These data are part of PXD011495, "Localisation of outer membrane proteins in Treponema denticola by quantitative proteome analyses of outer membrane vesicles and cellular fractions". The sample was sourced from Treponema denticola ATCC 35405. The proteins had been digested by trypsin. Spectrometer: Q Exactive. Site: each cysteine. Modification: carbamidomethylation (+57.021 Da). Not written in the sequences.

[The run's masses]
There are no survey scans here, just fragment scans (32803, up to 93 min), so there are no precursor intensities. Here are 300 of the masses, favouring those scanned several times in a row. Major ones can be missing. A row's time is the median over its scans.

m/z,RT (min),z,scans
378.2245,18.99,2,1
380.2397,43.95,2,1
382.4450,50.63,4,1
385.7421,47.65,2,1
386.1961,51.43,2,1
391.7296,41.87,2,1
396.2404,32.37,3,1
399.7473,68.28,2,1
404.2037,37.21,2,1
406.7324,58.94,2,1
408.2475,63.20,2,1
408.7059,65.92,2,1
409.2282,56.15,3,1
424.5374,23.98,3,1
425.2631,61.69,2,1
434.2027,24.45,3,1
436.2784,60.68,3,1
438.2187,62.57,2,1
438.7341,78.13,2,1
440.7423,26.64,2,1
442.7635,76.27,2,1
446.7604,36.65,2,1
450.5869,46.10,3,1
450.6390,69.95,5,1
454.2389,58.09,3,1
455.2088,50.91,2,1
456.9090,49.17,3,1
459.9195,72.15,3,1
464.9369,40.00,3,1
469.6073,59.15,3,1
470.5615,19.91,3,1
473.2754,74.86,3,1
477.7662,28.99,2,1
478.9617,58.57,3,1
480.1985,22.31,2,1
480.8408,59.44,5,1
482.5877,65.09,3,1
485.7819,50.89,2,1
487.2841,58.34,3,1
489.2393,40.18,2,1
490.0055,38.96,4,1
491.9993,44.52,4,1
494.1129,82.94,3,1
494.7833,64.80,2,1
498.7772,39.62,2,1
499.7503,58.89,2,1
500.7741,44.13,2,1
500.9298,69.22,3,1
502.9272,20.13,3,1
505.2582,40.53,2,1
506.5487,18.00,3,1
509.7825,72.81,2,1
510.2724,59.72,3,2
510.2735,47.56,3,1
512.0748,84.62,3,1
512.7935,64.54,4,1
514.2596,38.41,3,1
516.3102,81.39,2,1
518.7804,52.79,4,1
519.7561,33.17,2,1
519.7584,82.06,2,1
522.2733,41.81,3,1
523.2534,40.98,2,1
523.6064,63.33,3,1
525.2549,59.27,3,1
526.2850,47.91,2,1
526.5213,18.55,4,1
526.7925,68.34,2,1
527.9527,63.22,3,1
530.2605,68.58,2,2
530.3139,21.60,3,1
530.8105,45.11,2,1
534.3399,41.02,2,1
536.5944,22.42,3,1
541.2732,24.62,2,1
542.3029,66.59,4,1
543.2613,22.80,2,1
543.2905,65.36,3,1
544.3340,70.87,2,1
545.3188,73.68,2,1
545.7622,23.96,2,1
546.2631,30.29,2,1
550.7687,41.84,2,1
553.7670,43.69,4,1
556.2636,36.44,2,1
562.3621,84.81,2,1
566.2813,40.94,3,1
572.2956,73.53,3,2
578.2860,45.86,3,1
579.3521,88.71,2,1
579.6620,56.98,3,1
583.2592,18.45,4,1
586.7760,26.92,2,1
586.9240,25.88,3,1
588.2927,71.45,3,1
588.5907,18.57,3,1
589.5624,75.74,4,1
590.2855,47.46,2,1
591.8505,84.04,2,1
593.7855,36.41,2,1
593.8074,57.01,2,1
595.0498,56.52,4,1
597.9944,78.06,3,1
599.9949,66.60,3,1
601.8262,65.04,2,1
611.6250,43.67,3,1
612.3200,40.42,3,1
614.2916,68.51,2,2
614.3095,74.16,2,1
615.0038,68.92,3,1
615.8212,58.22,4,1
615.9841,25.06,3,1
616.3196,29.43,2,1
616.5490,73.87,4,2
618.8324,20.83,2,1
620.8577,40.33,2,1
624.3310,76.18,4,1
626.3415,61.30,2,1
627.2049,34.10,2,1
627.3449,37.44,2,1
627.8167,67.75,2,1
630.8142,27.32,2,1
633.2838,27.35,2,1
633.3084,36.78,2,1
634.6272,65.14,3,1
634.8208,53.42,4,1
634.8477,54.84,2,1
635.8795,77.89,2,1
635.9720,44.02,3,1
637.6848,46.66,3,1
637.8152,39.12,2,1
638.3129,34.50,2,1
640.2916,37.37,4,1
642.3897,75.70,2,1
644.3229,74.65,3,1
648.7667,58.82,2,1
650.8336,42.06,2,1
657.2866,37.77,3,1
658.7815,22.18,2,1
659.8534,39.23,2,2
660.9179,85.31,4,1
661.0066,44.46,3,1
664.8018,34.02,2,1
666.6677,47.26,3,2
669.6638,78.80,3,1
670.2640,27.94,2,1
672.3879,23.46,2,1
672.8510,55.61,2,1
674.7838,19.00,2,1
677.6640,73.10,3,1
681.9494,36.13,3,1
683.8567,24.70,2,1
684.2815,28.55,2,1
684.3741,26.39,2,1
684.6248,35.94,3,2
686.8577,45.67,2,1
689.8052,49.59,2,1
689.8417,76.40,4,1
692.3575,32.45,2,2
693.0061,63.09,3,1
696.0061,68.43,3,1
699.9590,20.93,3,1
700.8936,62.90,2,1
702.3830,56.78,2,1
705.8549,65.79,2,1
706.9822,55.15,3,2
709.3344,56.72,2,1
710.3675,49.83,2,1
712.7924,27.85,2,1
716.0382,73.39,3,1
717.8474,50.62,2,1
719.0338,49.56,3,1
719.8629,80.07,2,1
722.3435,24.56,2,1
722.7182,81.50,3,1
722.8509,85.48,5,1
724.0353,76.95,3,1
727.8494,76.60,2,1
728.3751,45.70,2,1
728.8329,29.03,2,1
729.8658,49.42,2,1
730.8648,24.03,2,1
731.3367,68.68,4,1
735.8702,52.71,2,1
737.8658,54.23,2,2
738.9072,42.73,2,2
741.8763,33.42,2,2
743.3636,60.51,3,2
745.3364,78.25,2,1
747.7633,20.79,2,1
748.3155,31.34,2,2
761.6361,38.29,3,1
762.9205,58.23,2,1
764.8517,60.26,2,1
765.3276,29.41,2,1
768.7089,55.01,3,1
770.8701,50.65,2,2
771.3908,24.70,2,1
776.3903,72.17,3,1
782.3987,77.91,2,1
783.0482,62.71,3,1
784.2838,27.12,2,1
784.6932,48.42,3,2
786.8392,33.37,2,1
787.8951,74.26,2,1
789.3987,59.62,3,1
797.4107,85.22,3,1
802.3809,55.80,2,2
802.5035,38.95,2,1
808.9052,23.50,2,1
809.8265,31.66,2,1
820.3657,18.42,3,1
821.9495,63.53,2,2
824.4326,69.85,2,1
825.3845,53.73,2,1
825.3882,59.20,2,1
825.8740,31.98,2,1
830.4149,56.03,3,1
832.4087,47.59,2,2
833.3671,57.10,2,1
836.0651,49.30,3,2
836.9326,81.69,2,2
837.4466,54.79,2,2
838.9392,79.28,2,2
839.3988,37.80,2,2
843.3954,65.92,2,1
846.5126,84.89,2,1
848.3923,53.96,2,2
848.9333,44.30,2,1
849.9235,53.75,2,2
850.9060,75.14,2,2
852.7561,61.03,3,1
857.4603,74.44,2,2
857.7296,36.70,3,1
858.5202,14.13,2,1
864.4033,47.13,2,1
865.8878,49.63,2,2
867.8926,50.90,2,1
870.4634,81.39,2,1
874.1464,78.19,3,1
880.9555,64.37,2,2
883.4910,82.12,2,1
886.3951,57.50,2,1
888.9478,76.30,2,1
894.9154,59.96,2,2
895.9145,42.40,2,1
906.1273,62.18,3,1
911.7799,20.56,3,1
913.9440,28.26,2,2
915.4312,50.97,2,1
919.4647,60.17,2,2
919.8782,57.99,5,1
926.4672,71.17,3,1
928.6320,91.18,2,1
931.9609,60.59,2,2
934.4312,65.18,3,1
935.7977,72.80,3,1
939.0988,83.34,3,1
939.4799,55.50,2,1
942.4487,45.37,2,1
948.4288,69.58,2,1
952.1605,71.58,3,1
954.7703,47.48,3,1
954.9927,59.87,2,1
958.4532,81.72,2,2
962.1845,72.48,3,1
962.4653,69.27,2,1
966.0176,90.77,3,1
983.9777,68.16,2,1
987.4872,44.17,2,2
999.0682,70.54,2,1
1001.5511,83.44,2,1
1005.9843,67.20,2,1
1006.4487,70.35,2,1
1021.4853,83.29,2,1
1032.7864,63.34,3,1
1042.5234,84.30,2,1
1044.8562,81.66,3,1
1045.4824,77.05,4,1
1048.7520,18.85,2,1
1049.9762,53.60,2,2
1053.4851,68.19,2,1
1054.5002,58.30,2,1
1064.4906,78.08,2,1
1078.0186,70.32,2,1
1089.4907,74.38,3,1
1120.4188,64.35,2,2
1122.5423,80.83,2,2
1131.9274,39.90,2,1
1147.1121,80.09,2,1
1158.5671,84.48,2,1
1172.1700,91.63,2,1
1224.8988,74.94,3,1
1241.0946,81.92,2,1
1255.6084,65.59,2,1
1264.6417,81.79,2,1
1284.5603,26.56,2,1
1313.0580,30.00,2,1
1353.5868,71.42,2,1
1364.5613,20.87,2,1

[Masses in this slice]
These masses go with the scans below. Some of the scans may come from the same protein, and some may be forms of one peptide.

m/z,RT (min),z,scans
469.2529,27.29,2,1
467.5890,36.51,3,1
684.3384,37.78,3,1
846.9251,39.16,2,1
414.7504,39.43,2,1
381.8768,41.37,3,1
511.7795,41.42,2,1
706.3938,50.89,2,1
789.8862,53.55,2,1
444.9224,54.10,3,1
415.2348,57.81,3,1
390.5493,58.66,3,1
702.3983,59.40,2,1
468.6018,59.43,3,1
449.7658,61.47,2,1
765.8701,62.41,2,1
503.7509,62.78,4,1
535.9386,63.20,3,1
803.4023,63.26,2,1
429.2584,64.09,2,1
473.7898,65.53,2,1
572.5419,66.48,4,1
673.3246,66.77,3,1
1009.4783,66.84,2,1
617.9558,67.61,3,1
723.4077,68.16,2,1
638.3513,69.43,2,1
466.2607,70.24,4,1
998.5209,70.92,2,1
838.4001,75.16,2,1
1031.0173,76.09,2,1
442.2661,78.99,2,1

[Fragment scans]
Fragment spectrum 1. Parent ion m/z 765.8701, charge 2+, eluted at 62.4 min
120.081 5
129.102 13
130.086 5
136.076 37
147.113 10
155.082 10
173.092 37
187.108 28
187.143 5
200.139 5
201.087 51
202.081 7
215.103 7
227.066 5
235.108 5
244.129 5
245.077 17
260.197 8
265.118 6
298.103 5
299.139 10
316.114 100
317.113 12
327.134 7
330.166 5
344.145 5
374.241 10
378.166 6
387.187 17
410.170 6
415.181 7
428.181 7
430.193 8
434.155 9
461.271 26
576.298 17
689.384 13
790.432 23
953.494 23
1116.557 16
Rank 1: AEDVYYTLDSNLK
Match confidence: secure, 99%
Source protein: Probable cytosol aminopeptidase (pepA, Q73QZ3)
Fragment assignments:
129.10 y1-H2O
130.09 y1-NH3
136.08 Imm-Y
147.11 y1
173.09 a2
187.11 internal DV-CO
201.09 b2
202.08 internal SN
215.10 internal DV
227.07 internal ED-H2O
245.08 internal ED
260.20 y2
265.12 internal YT
298.10 b3-H2O
299.14 internal YY-CO
316.11 b3
327.13 internal YY
330.17 internal TLD
344.15 internal EDV
374.24 y3
378.17 internal DVY
387.19 a4
410.17 internal YYT-H2O
415.18 b4
428.18 internal YYT
430.19 internal LDSN
461.27 y4
576.30 y5
689.38 y6
790.43 y7
953.49 y8
1116.56 y9

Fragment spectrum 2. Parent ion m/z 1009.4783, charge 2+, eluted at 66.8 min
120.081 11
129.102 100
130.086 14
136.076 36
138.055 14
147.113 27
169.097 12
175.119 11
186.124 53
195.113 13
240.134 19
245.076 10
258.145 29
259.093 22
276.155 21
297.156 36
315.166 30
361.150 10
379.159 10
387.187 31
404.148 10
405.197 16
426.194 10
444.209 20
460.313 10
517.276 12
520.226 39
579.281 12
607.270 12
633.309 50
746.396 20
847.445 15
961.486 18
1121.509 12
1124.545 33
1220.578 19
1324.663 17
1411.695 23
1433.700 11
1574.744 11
Rank 1: GKEEYSSIYNTILDEEK
Match confidence: probable, 90%
Source protein: DUF2764 family protein (TDE_1380, Q73MX6)
Fragment assignments:
129.10 y1-H2O
130.09 y1-NH3
136.08 Imm-Y
147.11 y1
169.10 b2-NH3
186.12 b2
245.08 internal DE
258.15 y2-H2O
259.09 internal EE
276.16 y2
297.16 b3-H2O
315.17 b3
361.15 internal YNT-H2O
379.16 internal YNT
387.19 y3-H2O
405.20 y3
426.19 b4-H2O
444.21 b4
520.23 y4
579.28 a5
607.27 b5
633.31 y5
746.40 y6
847.45 y7
961.49 y8
1124.55 y9
1324.66 y11
1411.70 y12

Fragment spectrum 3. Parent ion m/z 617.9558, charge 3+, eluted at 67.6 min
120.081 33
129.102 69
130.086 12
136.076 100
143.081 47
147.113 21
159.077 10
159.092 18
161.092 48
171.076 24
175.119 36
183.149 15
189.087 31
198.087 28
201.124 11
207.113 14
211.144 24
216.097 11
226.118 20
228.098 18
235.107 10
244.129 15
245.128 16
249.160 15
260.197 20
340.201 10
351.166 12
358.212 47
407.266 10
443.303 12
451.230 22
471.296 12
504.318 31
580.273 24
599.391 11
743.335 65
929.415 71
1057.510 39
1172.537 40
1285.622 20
Rank 1: STGSAYLDKWYEFER
Match confidence: secure, 99%
Source protein: DUF2764 family protein (TDE_1380, Q73MX6)
Fragment assignments:
120.08 Imm-F
136.08 Imm-Y
159.08 internal TG
159.09 Imm-W
161.09 a2
171.08 b2-H2O
175.12 y1
189.09 b2
198.09 internal GSA-H2O
207.11 internal AY-CO
216.10 internal GSA
226.12 y3++
228.10 b3-H2O
235.11 internal AY
244.13 internal DK
451.23 y3
580.27 y4
743.34 y5
929.42 y6
1057.51 y7
1172.54 y8
1285.62 y9

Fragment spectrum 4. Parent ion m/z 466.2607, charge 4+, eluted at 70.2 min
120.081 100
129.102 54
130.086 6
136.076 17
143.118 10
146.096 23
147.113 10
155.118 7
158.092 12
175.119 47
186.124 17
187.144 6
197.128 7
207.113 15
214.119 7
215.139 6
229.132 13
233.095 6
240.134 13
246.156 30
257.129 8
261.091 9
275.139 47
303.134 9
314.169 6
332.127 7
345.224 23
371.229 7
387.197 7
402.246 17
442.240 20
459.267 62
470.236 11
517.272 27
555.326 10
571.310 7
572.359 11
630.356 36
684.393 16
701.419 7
Rank 1: KEIEALKMEAFLNVAR
Match confidence: secure, 99%
Source protein: Probable cytosol aminopeptidase (pepA, Q73QZ3)
Fragment assignments:
120.08 Imm-F
158.09 y1-NH3
175.12 y1
186.12 internal NV-CO
214.12 internal NV
229.13 y2-NH3
233.10 internal ME-CO
240.13 b2-H2O
246.16 y2
261.09 internal ME
314.17 internal IEA
332.13 internal MEA
345.22 y3
371.23 b3
442.24 y4-NH3
459.27 y4
555.33 y5-NH3
571.31 b5
684.39 b6

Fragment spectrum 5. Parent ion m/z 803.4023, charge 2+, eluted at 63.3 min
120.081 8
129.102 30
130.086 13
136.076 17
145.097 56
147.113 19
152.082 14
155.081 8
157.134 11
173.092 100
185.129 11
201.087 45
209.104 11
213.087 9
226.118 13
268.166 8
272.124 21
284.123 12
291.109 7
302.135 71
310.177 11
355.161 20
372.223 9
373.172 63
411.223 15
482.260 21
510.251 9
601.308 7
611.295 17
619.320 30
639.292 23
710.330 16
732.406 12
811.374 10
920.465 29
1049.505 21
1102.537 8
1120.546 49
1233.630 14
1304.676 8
Rank 1: TAEAIAEGMLHATYK
Match confidence: secure, 99%
Source protein: Probable cytosol aminopeptidase (pepA, Q73QZ3)
Fragment assignments:
129.10 y1-H2O
130.09 y1-NH3
136.08 Imm-Y
145.10 a2
147.11 y1
155.08 b2-H2O
157.13 internal AI-CO
173.09 b2
185.13 internal AI
201.09 internal AE
209.10 internal HA
272.12 internal AEA
284.12 b3-H2O
302.14 b3
310.18 y2
355.16 b4-H2O
373.17 b4
411.22 y3
482.26 y4
601.31 y5-H2O
619.32 y5
732.41 y6
920.47 y8
1049.51 y9
1102.54 y10-H2O
1120.55 y10
1233.63 y11
1304.68 y12

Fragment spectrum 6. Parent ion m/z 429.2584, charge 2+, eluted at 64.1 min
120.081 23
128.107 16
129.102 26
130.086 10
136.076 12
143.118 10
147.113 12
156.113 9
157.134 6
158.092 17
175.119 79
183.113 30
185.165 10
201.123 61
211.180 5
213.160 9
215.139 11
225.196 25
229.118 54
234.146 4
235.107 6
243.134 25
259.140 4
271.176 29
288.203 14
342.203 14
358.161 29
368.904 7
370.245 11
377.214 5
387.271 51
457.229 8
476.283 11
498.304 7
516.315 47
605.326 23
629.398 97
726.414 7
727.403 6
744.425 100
Rank 1: IDLEVLR
Match confidence: secure, 99%
Source protein: Probable cytosol aminopeptidase (pepA, Q73QZ3)
Fragment assignments:
158.09 y1-NH3
175.12 y1
185.17 internal VL-CO
201.12 a2
213.16 internal VL
215.14 internal LE-CO
229.12 b2
243.13 internal LE
271.18 y2-NH3
288.20 y2
342.20 b3
358.16 internal DLE
370.25 y3-NH3
387.27 y3
457.23 internal DLEV
498.30 y4-H2O
516.32 y4
629.40 y5
726.41 y6-H2O
727.40 y6-NH3
744.43 y6

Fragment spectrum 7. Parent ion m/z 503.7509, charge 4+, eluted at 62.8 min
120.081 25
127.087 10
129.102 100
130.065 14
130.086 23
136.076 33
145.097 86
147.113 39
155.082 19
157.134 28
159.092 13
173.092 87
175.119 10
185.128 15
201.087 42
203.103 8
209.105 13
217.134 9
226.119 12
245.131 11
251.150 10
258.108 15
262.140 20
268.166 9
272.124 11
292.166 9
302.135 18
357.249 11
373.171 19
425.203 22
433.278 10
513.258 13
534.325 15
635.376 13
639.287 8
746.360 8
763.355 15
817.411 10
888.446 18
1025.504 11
Compared with scan 5, this peptide measures about 406.18 Da heavier. Shared peaks include that scan's b2, b3, b4 and y1. Moved by the same mass: that scan's y3 to 817.41 (y6 here), y4 to 888.45 (y7 here), y5 to 1025.50 (y8 here).
Rank 1: TAEAIAEGMLHATYKYDK
Match confidence: secure, 99%
Source protein: Probable cytosol aminopeptidase (pepA, Q73QZ3)
Fragment assignments:
129.10 y1-H2O
130.09 y1-NH3
136.08 Imm-Y
145.10 a2
147.11 y1
155.08 b2-H2O
157.13 internal AI-CO
173.09 b2
185.13 internal AI
201.09 internal AE
209.11 internal HA
245.13 internal ML
251.15 internal LH
258.11 internal AEG
262.14 y2
272.12 internal AEA
292.17 internal YK
302.14 b3
373.17 b4
425.20 y3
513.26 y8++
817.41 y6
888.45 y7
1025.50 y8

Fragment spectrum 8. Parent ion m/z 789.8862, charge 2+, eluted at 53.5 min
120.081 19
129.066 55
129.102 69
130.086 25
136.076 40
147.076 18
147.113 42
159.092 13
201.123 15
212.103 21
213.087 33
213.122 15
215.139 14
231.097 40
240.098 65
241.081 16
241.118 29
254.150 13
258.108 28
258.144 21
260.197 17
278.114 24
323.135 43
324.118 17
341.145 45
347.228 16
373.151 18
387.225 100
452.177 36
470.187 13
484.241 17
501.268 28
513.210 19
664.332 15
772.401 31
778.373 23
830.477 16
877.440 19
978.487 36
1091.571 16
Rank 1: EQTEITVNYNPE[+14.0157]K
Match confidence: favoured, 80%
Other contenders: none of these [outside chance, 20%]
Source protein: Probable cytosol aminopeptidase (pepA, Q73QZ3), if the peptide is right
Fragment assignments:
129.10 y1-H2O
130.09 y1-NH3
136.08 Imm-Y
147.11 y1
201.12 internal TV
212.10 internal NP
213.09 internal TE-H2O
213.12 internal PE[+14.0157]-CO
215.14 internal IT
231.10 internal TE
240.10 b2-H2O
241.08 b2-NH3
241.12 internal PE[+14.0157]
258.11 b2
278.11 internal NY
341.15 b3-H2O
387.23 y3
470.19 b4-H2O
484.24 y4-NH3
501.27 y4
664.33 y5
778.37 y6
877.44 y7
978.49 y8
1091.57 y9

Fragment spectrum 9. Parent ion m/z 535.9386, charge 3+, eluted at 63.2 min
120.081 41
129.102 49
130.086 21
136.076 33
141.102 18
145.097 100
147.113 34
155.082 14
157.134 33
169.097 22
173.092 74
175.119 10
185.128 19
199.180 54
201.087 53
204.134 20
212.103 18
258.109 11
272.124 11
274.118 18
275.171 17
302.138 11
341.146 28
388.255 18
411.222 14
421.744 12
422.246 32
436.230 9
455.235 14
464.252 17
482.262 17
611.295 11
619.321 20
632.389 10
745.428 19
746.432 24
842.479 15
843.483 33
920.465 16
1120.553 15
The same neutral mass as scan 5, at another charge and at about the same time. Recurring here: that scan's b2, b3, y1, y3, y4, y5, y8 and y10.
Rank 1: TAEAIAEGMLHATYK
Match confidence: secure, 99%
Source protein: Probable cytosol aminopeptidase (pepA, Q73QZ3)
Fragment assignments:
129.10 y1-H2O
130.09 y1-NH3
136.08 Imm-Y
145.10 a2
147.11 y1
155.08 b2-H2O
173.09 b2
258.11 internal AEG
272.12 internal AEA
302.14 b3
411.22 y3
464.25 y4-H2O
482.26 y4
619.32 y5
920.47 y8
1120.55 y10

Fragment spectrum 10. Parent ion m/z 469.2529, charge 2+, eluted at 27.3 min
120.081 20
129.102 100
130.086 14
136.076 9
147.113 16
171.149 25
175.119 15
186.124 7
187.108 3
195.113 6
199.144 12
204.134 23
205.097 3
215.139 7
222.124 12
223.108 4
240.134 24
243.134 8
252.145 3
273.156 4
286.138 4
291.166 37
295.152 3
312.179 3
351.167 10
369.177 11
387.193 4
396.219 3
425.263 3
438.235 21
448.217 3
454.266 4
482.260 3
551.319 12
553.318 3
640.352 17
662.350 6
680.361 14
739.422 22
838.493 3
Rank 1: EKELFSGK
Match confidence: secure, 99%
Source protein: Probable cytosol aminopeptidase (pepA, Q73QZ3)
Fragment assignments:
120.08 Imm-F
129.10 y1-H2O
130.09 y1-NH3
147.11 y1
186.12 y2-H2O
187.11 y2-NH3
204.13 y2
215.14 internal EL-CO
240.13 b2-H2O
243.13 internal EL
273.16 y3-H2O
291.17 y3
369.18 b3-H2O
396.22 y7-NH3++
438.24 y4
482.26 b4-H2O
551.32 y5
662.35 y6-H2O
680.36 y6
Probable co-eluting peptide: VVVSQIHR/2 at m/z 469.28, with y1 175.12, b2 199.14, y2 312.18, y3 425.26, y4 553.32, y5 640.35, y6 739.42, y7 838.49

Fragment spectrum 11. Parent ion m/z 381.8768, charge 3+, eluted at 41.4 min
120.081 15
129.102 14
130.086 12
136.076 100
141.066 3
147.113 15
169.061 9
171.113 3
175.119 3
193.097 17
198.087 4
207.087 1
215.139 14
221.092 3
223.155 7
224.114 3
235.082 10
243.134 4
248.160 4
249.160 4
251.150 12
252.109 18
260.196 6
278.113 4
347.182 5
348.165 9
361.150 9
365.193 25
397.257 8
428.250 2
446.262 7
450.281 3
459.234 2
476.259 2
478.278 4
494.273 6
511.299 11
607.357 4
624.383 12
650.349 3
Rank 1: IEGGYLNHLK
Match confidence: secure, 99%
Source protein: Probable cytosol aminopeptidase (pepA, Q73QZ3)
Fragment assignments:
129.10 y1-H2O
130.09 y1-NH3
136.08 Imm-Y
147.11 y1
193.10 internal GY-CO
215.14 a2
221.09 internal GY
223.16 internal HL-CO
224.11 internal NH-CO
243.13 b2
251.15 internal HL
252.11 internal NH
260.20 y2
278.11 internal GGY
365.19 internal LNH
397.26 y3
478.28 internal LNHL
494.27 y4-NH3
511.30 y4
607.36 y5-NH3
624.38 y5

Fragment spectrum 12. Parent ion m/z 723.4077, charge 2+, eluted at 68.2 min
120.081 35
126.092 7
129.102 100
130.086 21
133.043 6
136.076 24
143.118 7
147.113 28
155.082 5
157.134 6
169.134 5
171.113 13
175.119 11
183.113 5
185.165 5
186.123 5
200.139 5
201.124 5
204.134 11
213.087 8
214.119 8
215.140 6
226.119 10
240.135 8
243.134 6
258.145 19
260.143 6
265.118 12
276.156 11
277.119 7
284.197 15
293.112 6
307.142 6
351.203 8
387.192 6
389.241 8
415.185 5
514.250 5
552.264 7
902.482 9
Rank 1: unknown

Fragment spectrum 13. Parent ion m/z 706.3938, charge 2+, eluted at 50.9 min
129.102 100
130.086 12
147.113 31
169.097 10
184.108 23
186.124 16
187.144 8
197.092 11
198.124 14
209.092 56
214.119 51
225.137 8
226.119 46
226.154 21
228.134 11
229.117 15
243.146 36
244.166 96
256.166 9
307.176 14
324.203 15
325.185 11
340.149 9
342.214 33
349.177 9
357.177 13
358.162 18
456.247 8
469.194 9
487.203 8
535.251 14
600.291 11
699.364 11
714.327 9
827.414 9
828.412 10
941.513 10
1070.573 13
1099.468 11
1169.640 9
Rank 1: NKVEEVELNIPK
Match confidence: secure, 99%
Source protein: Probable cytosol aminopeptidase (pepA, Q73QZ3)
Fragment assignments:
129.10 y1-H2O
130.09 y1-NH3
147.11 y1
225.14 b2-H2O
226.12 b2-NH3
226.15 y2-H2O
228.13 internal LN
229.12 internal VE
243.15 b2
244.17 y2
324.20 b3-H2O
325.19 b3-NH3
340.15 internal VEE-H2O
342.21 b3
357.18 internal ELN
358.16 internal VEE
456.25 internal VELN
487.20 internal EEVE
699.36 b6
828.41 b7
1070.57 y9
1169.64 y10

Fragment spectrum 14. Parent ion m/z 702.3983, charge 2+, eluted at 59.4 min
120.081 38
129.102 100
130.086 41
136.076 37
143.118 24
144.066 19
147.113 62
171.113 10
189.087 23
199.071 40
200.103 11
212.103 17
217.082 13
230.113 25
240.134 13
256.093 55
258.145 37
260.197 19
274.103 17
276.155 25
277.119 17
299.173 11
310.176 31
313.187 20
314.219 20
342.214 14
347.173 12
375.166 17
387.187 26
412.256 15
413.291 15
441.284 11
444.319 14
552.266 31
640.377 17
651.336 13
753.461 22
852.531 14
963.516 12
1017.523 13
Rank 1: KGGVVAQLVFEEK
Match confidence: secure, 99%
Source protein: Probable cytosol aminopeptidase (pepA, Q73QZ3)
Fragment assignments:
120.08 Imm-F
129.10 y1-H2O
130.09 y1-NH3
147.11 y1
258.15 y2-H2O
276.16 y2
299.17 internal VAQ
313.19 internal AQL
314.22 a4
342.21 b4
387.19 y3-H2O
412.26 internal VAQL
441.28 b5
552.27 y4
640.38 b7
651.34 y5
753.46 b8
852.53 b9
963.52 y8

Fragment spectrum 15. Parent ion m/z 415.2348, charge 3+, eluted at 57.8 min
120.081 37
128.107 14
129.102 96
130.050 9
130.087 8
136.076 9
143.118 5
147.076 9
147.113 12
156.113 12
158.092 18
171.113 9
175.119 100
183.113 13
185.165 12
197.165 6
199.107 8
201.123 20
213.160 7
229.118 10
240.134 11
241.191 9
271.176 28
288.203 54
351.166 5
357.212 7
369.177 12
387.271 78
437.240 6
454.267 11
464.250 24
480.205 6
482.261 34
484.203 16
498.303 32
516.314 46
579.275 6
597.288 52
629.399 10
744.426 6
Against scan 6, the neutral mass is about 386.18 Da heavier. Recurring here: scan 6's y1, y2, y3, y4, y5 and y6.
Rank 1: EEKIDLEVLR
Match confidence: secure, 99%
Source protein: Probable cytosol aminopeptidase (pepA, Q73QZ3)
Fragment assignments:
158.09 y1-NH3
175.12 y1
185.17 internal VL-CO
201.12 internal ID-CO
213.16 internal VL
229.12 internal ID
271.18 y2-NH3
288.20 y2
357.21 internal KID
369.18 b3-H2O
387.27 y3
482.26 b4-H2O
498.30 y4-H2O
516.31 y4
597.29 b5-H2O
629.40 y5
744.43 y6

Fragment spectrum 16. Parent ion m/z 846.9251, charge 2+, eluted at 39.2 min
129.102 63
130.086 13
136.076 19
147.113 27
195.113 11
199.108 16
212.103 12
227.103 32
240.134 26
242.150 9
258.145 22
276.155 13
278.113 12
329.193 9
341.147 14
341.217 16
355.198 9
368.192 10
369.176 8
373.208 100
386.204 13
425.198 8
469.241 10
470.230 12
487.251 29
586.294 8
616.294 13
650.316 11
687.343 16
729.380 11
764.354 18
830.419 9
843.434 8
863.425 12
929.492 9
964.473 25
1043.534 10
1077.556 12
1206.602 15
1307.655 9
Rank 1: KEQTEITVNYNPEK
Match confidence: secure, 99%
Source protein: Probable cytosol aminopeptidase (pepA, Q73QZ3)
Fragment assignments:
129.10 y1-H2O
130.09 y1-NH3
136.08 Imm-Y
147.11 y1
199.11 internal PE-CO
212.10 internal NP
227.10 internal PE
240.13 b2-H2O
258.15 b2
276.16 y2
278.11 internal NY
341.15 internal NPE
355.20 y3-H2O
368.19 b3-H2O
369.18 b3-NH3
373.21 y3
386.20 b3
469.24 b4-H2O
487.25 b4
616.29 b5
650.32 y5
729.38 b6
764.35 y6
830.42 b7
863.43 y7
929.49 b8
964.47 y8
1043.53 b9
1077.56 y9
1206.60 b10
1307.66 y11

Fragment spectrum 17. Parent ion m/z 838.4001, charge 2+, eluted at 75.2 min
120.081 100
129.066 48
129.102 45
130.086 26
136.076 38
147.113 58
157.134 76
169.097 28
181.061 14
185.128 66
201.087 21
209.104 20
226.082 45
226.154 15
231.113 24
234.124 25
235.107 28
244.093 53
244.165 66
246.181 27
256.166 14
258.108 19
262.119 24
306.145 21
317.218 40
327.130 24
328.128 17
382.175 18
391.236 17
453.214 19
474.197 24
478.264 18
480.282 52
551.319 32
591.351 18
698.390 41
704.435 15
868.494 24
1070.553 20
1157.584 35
Rank 1: GAENFSSDGIFAYAVK
Match confidence: secure, 99%
Source protein: DUF2764 family protein (TDE_1380, Q73MX6)
Fragment assignments:
120.08 Imm-F
129.07 b2
129.10 y1-H2O
130.09 y1-NH3
136.08 Imm-Y
147.11 y1
201.09 internal AE
226.08 internal EN-H2O
234.12 internal NF-CO
235.11 internal FS
244.09 internal EN
246.18 y2
258.11 b3
262.12 internal NF
306.15 internal AYA
317.22 y3
382.18 internal FAY
453.21 internal FAYA
480.28 y4
551.32 y5
698.39 y6
868.49 y8
1070.55 y10
1157.58 y11

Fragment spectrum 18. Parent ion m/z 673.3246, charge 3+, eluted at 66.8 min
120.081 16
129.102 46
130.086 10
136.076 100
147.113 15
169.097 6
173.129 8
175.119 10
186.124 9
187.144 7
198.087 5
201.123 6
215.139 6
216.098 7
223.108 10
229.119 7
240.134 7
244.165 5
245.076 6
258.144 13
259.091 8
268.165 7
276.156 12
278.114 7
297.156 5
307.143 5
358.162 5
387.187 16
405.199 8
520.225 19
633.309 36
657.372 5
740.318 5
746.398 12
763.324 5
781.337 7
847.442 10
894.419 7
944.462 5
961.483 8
Same neutral mass as scan 2, at another charge and at about the same time. The peaks in common include scan 2's y1, y2, y3, y4, y5, y6, y7 and y8.
Rank 1: GKEEYSSIYNTILDEEK
Match confidence: secure, 99%
Source protein: DUF2764 family protein (TDE_1380, Q73MX6)
Fragment assignments:
129.10 y1-H2O
130.09 y1-NH3
136.08 Imm-Y
147.11 y1
169.10 b2-NH3
173.13 internal SI-CO
186.12 b2
187.14 internal TI-CO
198.09 internal NT-H2O
201.12 internal SI
215.14 internal TI
216.10 internal NT
229.12 internal LD
245.08 internal DE
258.14 y2-H2O
259.09 internal EE
276.16 y2
278.11 internal YN
297.16 b3-H2O
358.16 internal LDE
387.19 y3-H2O
405.20 y3
520.23 y4
633.31 y5
746.40 y6
763.32 b7-H2O
781.34 b7
847.44 y7
894.42 b8
944.46 y8-NH3
961.48 y8

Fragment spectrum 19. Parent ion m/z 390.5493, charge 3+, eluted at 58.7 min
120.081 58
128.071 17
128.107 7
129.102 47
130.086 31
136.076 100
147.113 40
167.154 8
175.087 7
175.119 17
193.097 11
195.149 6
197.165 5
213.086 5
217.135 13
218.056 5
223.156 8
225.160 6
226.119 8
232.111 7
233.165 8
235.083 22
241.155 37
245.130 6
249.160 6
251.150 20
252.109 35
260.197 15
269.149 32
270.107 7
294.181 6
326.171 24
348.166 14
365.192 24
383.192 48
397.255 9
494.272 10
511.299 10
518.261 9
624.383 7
Against scan 11, this peptide measures about 26.02 Da heavier. Shared peaks include scan 11's y1, y2, y3, y4 and y5. Moved by the same mass: that scan's b2 to 269.15.
Rank 1: [+26.0157]-IEGGYLNHLK
Match confidence: probable, 90%
Source protein: Probable cytosol aminopeptidase (pepA, Q73QZ3)
Fragment assignments:
129.10 y1-H2O
130.09 y1-NH3
136.08 Imm-Y
147.11 y1
223.16 internal HL-CO
241.16 a2
251.15 internal HL
252.11 internal NH
260.20 y2
269.15 b2
326.17 b3
365.19 internal LNH
383.19 b4
397.26 y3
494.27 y4-NH3
511.30 y4
624.38 y5

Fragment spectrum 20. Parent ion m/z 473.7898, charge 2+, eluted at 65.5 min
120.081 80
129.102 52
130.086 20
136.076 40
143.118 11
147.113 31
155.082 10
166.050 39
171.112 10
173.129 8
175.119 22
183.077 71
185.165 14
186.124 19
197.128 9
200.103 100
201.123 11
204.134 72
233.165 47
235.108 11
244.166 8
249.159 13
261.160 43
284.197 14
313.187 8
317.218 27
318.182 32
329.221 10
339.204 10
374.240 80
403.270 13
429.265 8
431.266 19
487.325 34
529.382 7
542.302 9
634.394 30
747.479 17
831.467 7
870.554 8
Rank 1: AQLFIGLGK
Match confidence: secure, 99%
Source protein: Probable cytosol aminopeptidase (pepA, Q73QZ3)
Fragment assignments:
120.08 Imm-F
129.10 y1-H2O
130.09 y1-NH3
143.12 internal IG-CO
147.11 y1
171.11 internal IG
183.08 b2-NH3
186.12 y2-H2O
200.10 b2
204.13 y2
233.17 internal LF-CO
244.17 y5++
261.16 internal LF
284.20 internal IGL
313.19 b3
317.22 y3
318.18 internal FIG
374.24 y4
431.27 internal LFIG
487.33 y5
634.39 y6
747.48 y7

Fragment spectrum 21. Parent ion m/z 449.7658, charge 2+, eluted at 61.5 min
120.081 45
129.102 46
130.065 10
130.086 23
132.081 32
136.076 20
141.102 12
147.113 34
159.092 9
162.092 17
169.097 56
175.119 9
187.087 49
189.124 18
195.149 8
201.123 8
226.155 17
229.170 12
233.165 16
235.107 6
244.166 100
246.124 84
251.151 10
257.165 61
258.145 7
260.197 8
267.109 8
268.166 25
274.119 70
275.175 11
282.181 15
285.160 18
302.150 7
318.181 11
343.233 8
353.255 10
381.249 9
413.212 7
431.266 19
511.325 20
Rank 1: unknown

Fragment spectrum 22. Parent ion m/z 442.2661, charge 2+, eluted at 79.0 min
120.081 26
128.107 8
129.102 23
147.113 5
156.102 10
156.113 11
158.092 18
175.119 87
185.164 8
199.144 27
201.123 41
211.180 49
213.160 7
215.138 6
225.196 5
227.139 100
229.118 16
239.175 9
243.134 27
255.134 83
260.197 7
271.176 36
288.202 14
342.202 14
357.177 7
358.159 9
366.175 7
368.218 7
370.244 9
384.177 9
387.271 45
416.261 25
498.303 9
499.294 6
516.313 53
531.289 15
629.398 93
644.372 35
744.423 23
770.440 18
Against scan 6, this peptide measures about 26.02 Da heavier. Shared peaks include scan 6's y1, y2, y3, y4, y5 and y6. Moved by the same mass: that scan's b2 to 255.13, b3 to 368.22.
Rank 1: [+26.0157]-IDLEVLR
Match confidence: probable, 90%
Source protein: Probable cytosol aminopeptidase (pepA, Q73QZ3)
Fragment assignments:
158.09 y1-NH3
175.12 y1
185.16 internal VL-CO
201.12 internal DL-CO
213.16 internal VL
215.14 internal LE-CO
227.14 a2
229.12 internal DL
243.13 internal LE
255.13 b2
271.18 y2-NH3
288.20 y2
342.20 internal LEV
358.16 internal DLE
368.22 b3
370.24 y3-NH3
387.27 y3
498.30 y4-H2O
516.31 y4
629.40 y5
744.42 y6

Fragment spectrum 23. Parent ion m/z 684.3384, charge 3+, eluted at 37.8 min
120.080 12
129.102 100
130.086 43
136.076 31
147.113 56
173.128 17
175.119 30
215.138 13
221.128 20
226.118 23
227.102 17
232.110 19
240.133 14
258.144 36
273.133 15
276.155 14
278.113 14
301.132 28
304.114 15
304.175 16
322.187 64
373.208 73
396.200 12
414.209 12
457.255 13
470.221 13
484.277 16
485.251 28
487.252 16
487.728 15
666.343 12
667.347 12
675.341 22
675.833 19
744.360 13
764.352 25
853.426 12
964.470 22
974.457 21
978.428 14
Against scan 16, this peptide measures about 358.16 Da heavier. The peaks in common include scan 16's y1, y2, y3, y6 and y8. Moved by the same mass: scan 16's b3 to 744.36 (b6 here), b5 to 974.46 (b8 here).
Rank 1: SDRKEQTEITVNYNPEK
Match confidence: secure, 99%
Source protein: Probable cytosol aminopeptidase (pepA, Q73QZ3)
Fragment assignments:
129.10 y1-H2O
130.09 y1-NH3
136.08 Imm-Y
147.11 y1
215.14 internal IT
227.10 internal PE
258.14 y2-H2O
276.16 y2
278.11 internal NY
373.21 y3
414.21 b7-H2O++
470.22 y4-NH3
487.25 y4
487.73 b8++
744.36 b6
764.35 y6
964.47 y8
974.46 b8

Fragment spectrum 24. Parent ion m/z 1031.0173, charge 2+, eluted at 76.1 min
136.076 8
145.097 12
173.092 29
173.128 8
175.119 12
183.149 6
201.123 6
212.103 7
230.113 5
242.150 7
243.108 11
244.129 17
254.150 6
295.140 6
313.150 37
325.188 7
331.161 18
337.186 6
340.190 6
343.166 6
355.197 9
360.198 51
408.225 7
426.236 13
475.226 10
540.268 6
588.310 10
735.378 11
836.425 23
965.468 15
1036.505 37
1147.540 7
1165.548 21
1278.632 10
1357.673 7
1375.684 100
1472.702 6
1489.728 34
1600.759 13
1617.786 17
Rank 1: TAASIQNPLEAETFLDNAR
Match confidence: secure, 99%
Source protein: DUF2764 family protein (TDE_1380, Q73MX6)
Fragment assignments:
145.10 a2
173.09 b2
173.13 internal SI-CO
175.12 y1
201.12 internal SI
212.10 internal NP
230.11 internal AAS
242.15 internal IQ
243.11 internal QN
244.13 b3
313.15 b4-H2O
325.19 internal NPL
331.16 b4
360.20 y3
426.24 b5-H2O
475.23 y4
540.27 internal PLEAE
588.31 y5
735.38 y6
836.43 y7
965.47 y8
1036.51 y9
1147.54 y10-H2O
1165.55 y10
1278.63 y11
1357.67 y12-H2O
1375.68 y12
1472.70 y13-NH3
1489.73 y13
1600.76 y14-NH3
1617.79 y14

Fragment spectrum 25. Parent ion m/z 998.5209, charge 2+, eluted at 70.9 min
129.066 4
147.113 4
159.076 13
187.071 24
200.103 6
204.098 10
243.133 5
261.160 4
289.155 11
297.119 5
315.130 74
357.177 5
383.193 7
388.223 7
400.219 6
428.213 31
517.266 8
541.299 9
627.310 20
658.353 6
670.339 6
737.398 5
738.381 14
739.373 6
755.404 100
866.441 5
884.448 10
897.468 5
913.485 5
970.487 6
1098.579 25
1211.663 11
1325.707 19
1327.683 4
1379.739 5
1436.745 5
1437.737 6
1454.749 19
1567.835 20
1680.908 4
Rank 1: DAQILENLTLEPPREEK picked at isotope +1
Match confidence: secure, 99%
Source protein: DUF2764 family protein (TDE_1380, Q73MX6)
Fragment assignments:
147.11 y1
159.08 a2
187.07 b2
200.10 internal AQ
243.13 internal LE
297.12 b3-H2O
315.13 b3
357.18 internal LEN
400.22 a4
428.21 b4
541.30 b5
658.35 y5
670.34 b6
737.40 y6-H2O
738.38 y6-NH3
755.40 y6
866.44 y7-H2O
884.45 y7
897.47 b8
1098.58 y9
1211.66 y10
1325.71 y11
1436.75 y12-H2O
1437.74 y12-H2O isotope
1454.75 y12
1567.84 y13
1680.91 y14

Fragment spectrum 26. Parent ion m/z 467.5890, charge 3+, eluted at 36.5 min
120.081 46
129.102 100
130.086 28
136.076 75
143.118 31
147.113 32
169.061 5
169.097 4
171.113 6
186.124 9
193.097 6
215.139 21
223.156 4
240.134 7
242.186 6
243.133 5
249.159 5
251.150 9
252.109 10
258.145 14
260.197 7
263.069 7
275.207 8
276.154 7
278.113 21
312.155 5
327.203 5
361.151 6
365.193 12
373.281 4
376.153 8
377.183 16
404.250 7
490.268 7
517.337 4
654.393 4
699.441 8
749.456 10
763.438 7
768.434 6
Relative to scan 11, the neutral mass is about 257.14 Da heavier. Shared peaks include that scan's b2 and y1. Moved by the same mass: that scan's y2 to 517.34 (y4 here), y3 to 654.39 (y5 here), y4 to 768.43 (y6 here).
Rank 1: IEGGYLNHLKEK
Match confidence: secure, 99%
Source protein: Probable cytosol aminopeptidase (pepA, Q73QZ3)
Fragment assignments:
129.10 y1-H2O
130.09 y1-NH3
136.08 Imm-Y
147.11 y1
215.14 a2
243.13 b2
258.15 y2-H2O
276.15 y2
278.11 internal GGY
365.19 internal LNH
404.25 y3
517.34 y4
654.39 y5
768.43 y6

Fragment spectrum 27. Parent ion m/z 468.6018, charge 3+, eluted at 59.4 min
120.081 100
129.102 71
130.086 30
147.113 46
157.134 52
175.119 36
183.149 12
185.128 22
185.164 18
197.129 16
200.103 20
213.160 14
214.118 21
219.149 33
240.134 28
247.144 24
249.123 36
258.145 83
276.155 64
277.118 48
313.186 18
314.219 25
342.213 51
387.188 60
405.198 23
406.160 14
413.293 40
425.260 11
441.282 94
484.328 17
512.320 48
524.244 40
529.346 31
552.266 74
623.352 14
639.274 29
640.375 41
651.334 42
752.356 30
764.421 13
Same neutral mass as scan 14, in a different charge state and at about the same time. Recurring here: that scan's b4, b5, b7, y1, y2, y4 and y5.
Rank 1: KGGVVAQLVFEEK
Match confidence: secure, 99%
Source protein: Probable cytosol aminopeptidase (pepA, Q73QZ3)
Fragment assignments:
120.08 Imm-F
129.10 y1-H2O
130.09 y1-NH3
147.11 y1
185.16 internal LV-CO
200.10 internal AQ
213.16 internal LV
214.12 internal GGV
219.15 internal VF-CO
247.14 internal VF
249.12 internal FE-CO
258.15 y2-H2O
276.16 y2
277.12 internal FE
313.19 internal AQL
314.22 a4
342.21 b4
387.19 y3-H2O
405.20 y3
406.16 internal FEE
441.28 b5
512.32 b6
552.27 y4
623.35 b7-NH3
640.38 b7
651.33 y5
764.42 y6

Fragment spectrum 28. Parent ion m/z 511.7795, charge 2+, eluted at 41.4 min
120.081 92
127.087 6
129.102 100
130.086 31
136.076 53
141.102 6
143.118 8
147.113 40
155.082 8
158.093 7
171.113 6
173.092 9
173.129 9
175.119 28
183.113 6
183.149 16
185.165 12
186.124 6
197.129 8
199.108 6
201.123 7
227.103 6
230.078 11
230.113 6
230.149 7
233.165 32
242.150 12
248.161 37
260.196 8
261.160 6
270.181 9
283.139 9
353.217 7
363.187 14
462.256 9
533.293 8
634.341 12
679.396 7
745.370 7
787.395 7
Rank 1: LFQTAVDTK
Match confidence: secure, 99%
Source protein: 4-hydroxy-3-methylbut-2-enyl diphosphate reductase (ispH, Q73NQ6)
Fragment assignments:
120.08 Imm-F
129.10 y1-H2O
130.09 y1-NH3
143.12 internal AV-CO
147.11 y1
155.08 internal TA-H2O
171.11 internal AV
173.09 internal TA
230.11 internal QT
230.15 y2-H2O
233.17 a2
248.16 y2
261.16 b2
363.19 y3
462.26 y4
533.29 y5
634.34 y6
745.37 y7-NH3

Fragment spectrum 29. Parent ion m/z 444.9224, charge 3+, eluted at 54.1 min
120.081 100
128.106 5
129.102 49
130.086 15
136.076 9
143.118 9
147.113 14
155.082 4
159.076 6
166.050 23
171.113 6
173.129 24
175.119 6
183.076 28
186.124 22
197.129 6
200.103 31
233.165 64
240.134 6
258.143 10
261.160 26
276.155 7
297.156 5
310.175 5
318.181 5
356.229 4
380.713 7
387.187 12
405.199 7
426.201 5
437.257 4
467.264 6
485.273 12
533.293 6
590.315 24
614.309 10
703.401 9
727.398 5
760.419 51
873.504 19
Against scan 20, this peptide measures about 386.18 Da heavier. Shared peaks include that scan's b2 and y1. Shifted by that mass, divided by the ion's charge: scan 20's y2 to 590.32 (y5 here), y3 to 703.40 (y6 here), y4 to 760.42 (y7 here), y5 to 873.50 (y8 here), y5++ to 437.26 (y8++ here).
Rank 1: AQLFIGLGKEEK
Match confidence: secure, 99%
Source protein: Probable cytosol aminopeptidase (pepA, Q73QZ3)
Fragment assignments:
120.08 Imm-F
129.10 y1-H2O
130.09 y1-NH3
143.12 internal IG-CO
147.11 y1
171.11 internal IG
183.08 b2-NH3
186.12 internal GK
200.10 b2
233.17 internal LF-CO
258.14 y2-H2O
261.16 internal LF
276.16 y2
318.18 internal FIG
356.23 internal GLGK
380.71 y7++
387.19 y3-H2O
405.20 y3
437.26 y8++
533.29 y4
590.32 y5
703.40 y6
760.42 y7
873.50 y8

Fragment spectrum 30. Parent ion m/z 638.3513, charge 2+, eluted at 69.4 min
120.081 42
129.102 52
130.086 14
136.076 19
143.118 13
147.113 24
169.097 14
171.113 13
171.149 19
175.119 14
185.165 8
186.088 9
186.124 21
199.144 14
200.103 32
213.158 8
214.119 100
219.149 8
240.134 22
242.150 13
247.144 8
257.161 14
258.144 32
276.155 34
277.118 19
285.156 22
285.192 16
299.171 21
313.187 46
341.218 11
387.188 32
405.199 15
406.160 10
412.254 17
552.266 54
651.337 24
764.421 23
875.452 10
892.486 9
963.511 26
Relative to scan 14, this peptide measures about 128.09 Da lighter. Recurring here: that scan's y1, y2, y4, y5 and y8. Moved by the same mass: that scan's b4 to 214.12 (b3 here), b5 to 313.19 (b4 here).
Rank 1: GGVVAQLVFEEK
Match confidence: secure, 99%
Source protein: Probable cytosol aminopeptidase (pepA, Q73QZ3)
Fragment assignments:
120.08 Imm-F
129.10 y1-H2O
130.09 y1-NH3
143.12 internal VA-CO
147.11 y1
171.11 internal VA
171.15 internal VV-CO
185.17 internal LV-CO
186.12 a3
199.14 internal VV
200.10 internal AQ
213.16 internal LV
214.12 b3
219.15 internal VF-CO
242.15 internal QL
247.14 internal VF
258.14 y2-H2O
276.16 y2
277.12 internal FE
285.19 a4
299.17 internal VAQ
313.19 b4
341.22 internal QLV
387.19 y3-H2O
405.20 y3
406.16 internal FEE
412.25 internal VAQL
552.27 y4
651.34 y5
764.42 y6
875.45 y7-NH3
892.49 y7
963.51 y8

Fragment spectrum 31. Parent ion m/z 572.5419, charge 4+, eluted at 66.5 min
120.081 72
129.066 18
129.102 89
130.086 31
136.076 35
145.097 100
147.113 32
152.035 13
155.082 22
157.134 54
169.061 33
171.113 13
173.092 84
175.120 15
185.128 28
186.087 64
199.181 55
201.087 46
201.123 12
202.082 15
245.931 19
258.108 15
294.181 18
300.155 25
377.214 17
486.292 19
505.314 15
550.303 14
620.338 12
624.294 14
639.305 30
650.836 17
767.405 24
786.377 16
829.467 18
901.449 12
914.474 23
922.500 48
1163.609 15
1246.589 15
Relative to scan 7, the neutral mass is about 275.16 Da heavier. Recurring here: that scan's b2 and y1. Moved by the same mass, divided by the ion's charge: that scan's y7 to 1163.61 (y9 here), y8++ to 650.84 (y10++ here).
Rank 1: TAEAIAEGMLHATYKYDKFK
Match confidence: probable, 90%
Source protein: Probable cytosol aminopeptidase (pepA, Q73QZ3)
Fragment assignments:
120.08 Imm-F
129.10 y1-H2O
130.09 y1-NH3
136.08 Imm-Y
145.10 a2
147.11 y1
155.08 b2-H2O
173.09 b2
258.11 internal AEG
294.18 y2
650.84 y10++
901.45 y15++
1163.61 y9

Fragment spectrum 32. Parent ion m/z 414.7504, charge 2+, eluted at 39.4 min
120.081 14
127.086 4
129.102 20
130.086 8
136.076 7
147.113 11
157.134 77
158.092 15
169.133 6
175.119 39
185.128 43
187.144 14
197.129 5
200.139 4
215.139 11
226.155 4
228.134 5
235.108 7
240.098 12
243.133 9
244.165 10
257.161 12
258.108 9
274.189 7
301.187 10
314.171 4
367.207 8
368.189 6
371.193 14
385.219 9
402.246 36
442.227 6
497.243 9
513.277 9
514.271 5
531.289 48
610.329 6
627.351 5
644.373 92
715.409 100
Rank 1: IALEQVR
Match confidence: secure, 99%
Source protein: DUF2764 family protein (TDE_1380, Q73MX6)
Fragment assignments:
157.13 a2
158.09 y1-NH3
175.12 y1
185.13 b2
200.14 internal QV-CO
215.14 internal LE-CO
228.13 internal QV
240.10 internal EQ-H2O
243.13 internal LE
257.16 y2-NH3
258.11 internal EQ
274.19 y2
314.17 internal ALE
371.19 internal LEQ
385.22 y3-NH3
402.25 y3
442.23 internal ALEQ
513.28 y4-H2O
531.29 y4
627.35 y5-NH3
644.37 y5
715.41 y6

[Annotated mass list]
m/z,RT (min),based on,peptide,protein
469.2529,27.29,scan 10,EKELFSGK,pepA
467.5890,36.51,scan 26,IEGGYLNHLKEK,pepA
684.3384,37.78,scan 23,SDRKEQTEITVNYNPEK,pepA
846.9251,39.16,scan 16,KEQTEITVNYNPEK,pepA
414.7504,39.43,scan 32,IALEQVR,DUF2764 family protein (Q73MX6)
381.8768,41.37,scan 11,IEGGYLNHLK,pepA
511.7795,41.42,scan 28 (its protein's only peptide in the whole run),LFQTAVDTK,ispH (rests on one peptide)
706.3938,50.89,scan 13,NKVEEVELNIPK,pepA
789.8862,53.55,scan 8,EQTEITVNYNPE[+14.0157]K (uncertain),"pepA, if the peptide is right"
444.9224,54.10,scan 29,AQLFIGLGKEEK,pepA
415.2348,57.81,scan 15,EEKIDLEVLR,pepA
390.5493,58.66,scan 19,[+26.0157]-IEGGYLNHLK,pepA
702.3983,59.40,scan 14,KGGVVAQLVFEEK,pepA
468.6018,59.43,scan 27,KGGVVAQLVFEEK,pepA
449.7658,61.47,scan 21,unassigned,-
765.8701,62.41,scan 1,AEDVYYTLDSNLK,pepA
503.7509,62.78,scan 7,TAEAIAEGMLHATYKYDK,pepA
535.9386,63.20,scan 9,TAEAIAEGMLHATYK,pepA
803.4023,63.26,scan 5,TAEAIAEGMLHATYK,pepA
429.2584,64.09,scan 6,IDLEVLR,pepA
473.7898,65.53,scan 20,AQLFIGLGK,pepA
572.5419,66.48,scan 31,TAEAIAEGMLHATYKYDKFK,pepA
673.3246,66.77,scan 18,GKEEYSSIYNTILDEEK,DUF2764 family protein (Q73MX6)
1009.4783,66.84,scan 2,GKEEYSSIYNTILDEEK,DUF2764 family protein (Q73MX6)
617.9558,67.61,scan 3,STGSAYLDKWYEFER,DUF2764 family protein (Q73MX6)
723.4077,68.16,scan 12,unassigned,-
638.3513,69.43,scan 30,GGVVAQLVFEEK,pepA
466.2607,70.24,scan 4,KEIEALKMEAFLNVAR,pepA
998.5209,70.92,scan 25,DAQILENLTLEPPREEK picked at isotope +1,DUF2764 family protein (Q73MX6)
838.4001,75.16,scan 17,GAENFSSDGIFAYAVK,DUF2764 family protein (Q73MX6)
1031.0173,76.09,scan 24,TAASIQNPLEAETFLDNAR,DUF2764 family protein (Q73MX6)
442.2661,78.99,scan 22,[+26.0157]-IDLEVLR,pepA

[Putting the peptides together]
- Scans 1, 4, 5, 6, 7, 9, 10, 11, 13, 14, 15, 16, 19, 20, 22, 23, 26, 27, 29, 30 and 31: 17 peptides of Probable cytosol aminopeptidase (pepA, Q73QZ3). These scans cover residues 8-70, 83-94, 103-139 and 199-214 of its 476 residues. Scan 8 may belong here too.
- Scans 2, 3, 17, 18, 24, 25 and 32: 6 peptides of DUF2764 family protein (TDE_1380, Q73MX6). These scans cover residues 39-70, 74-80, 110-128, 137-152 and 167-183 of its 183 residues.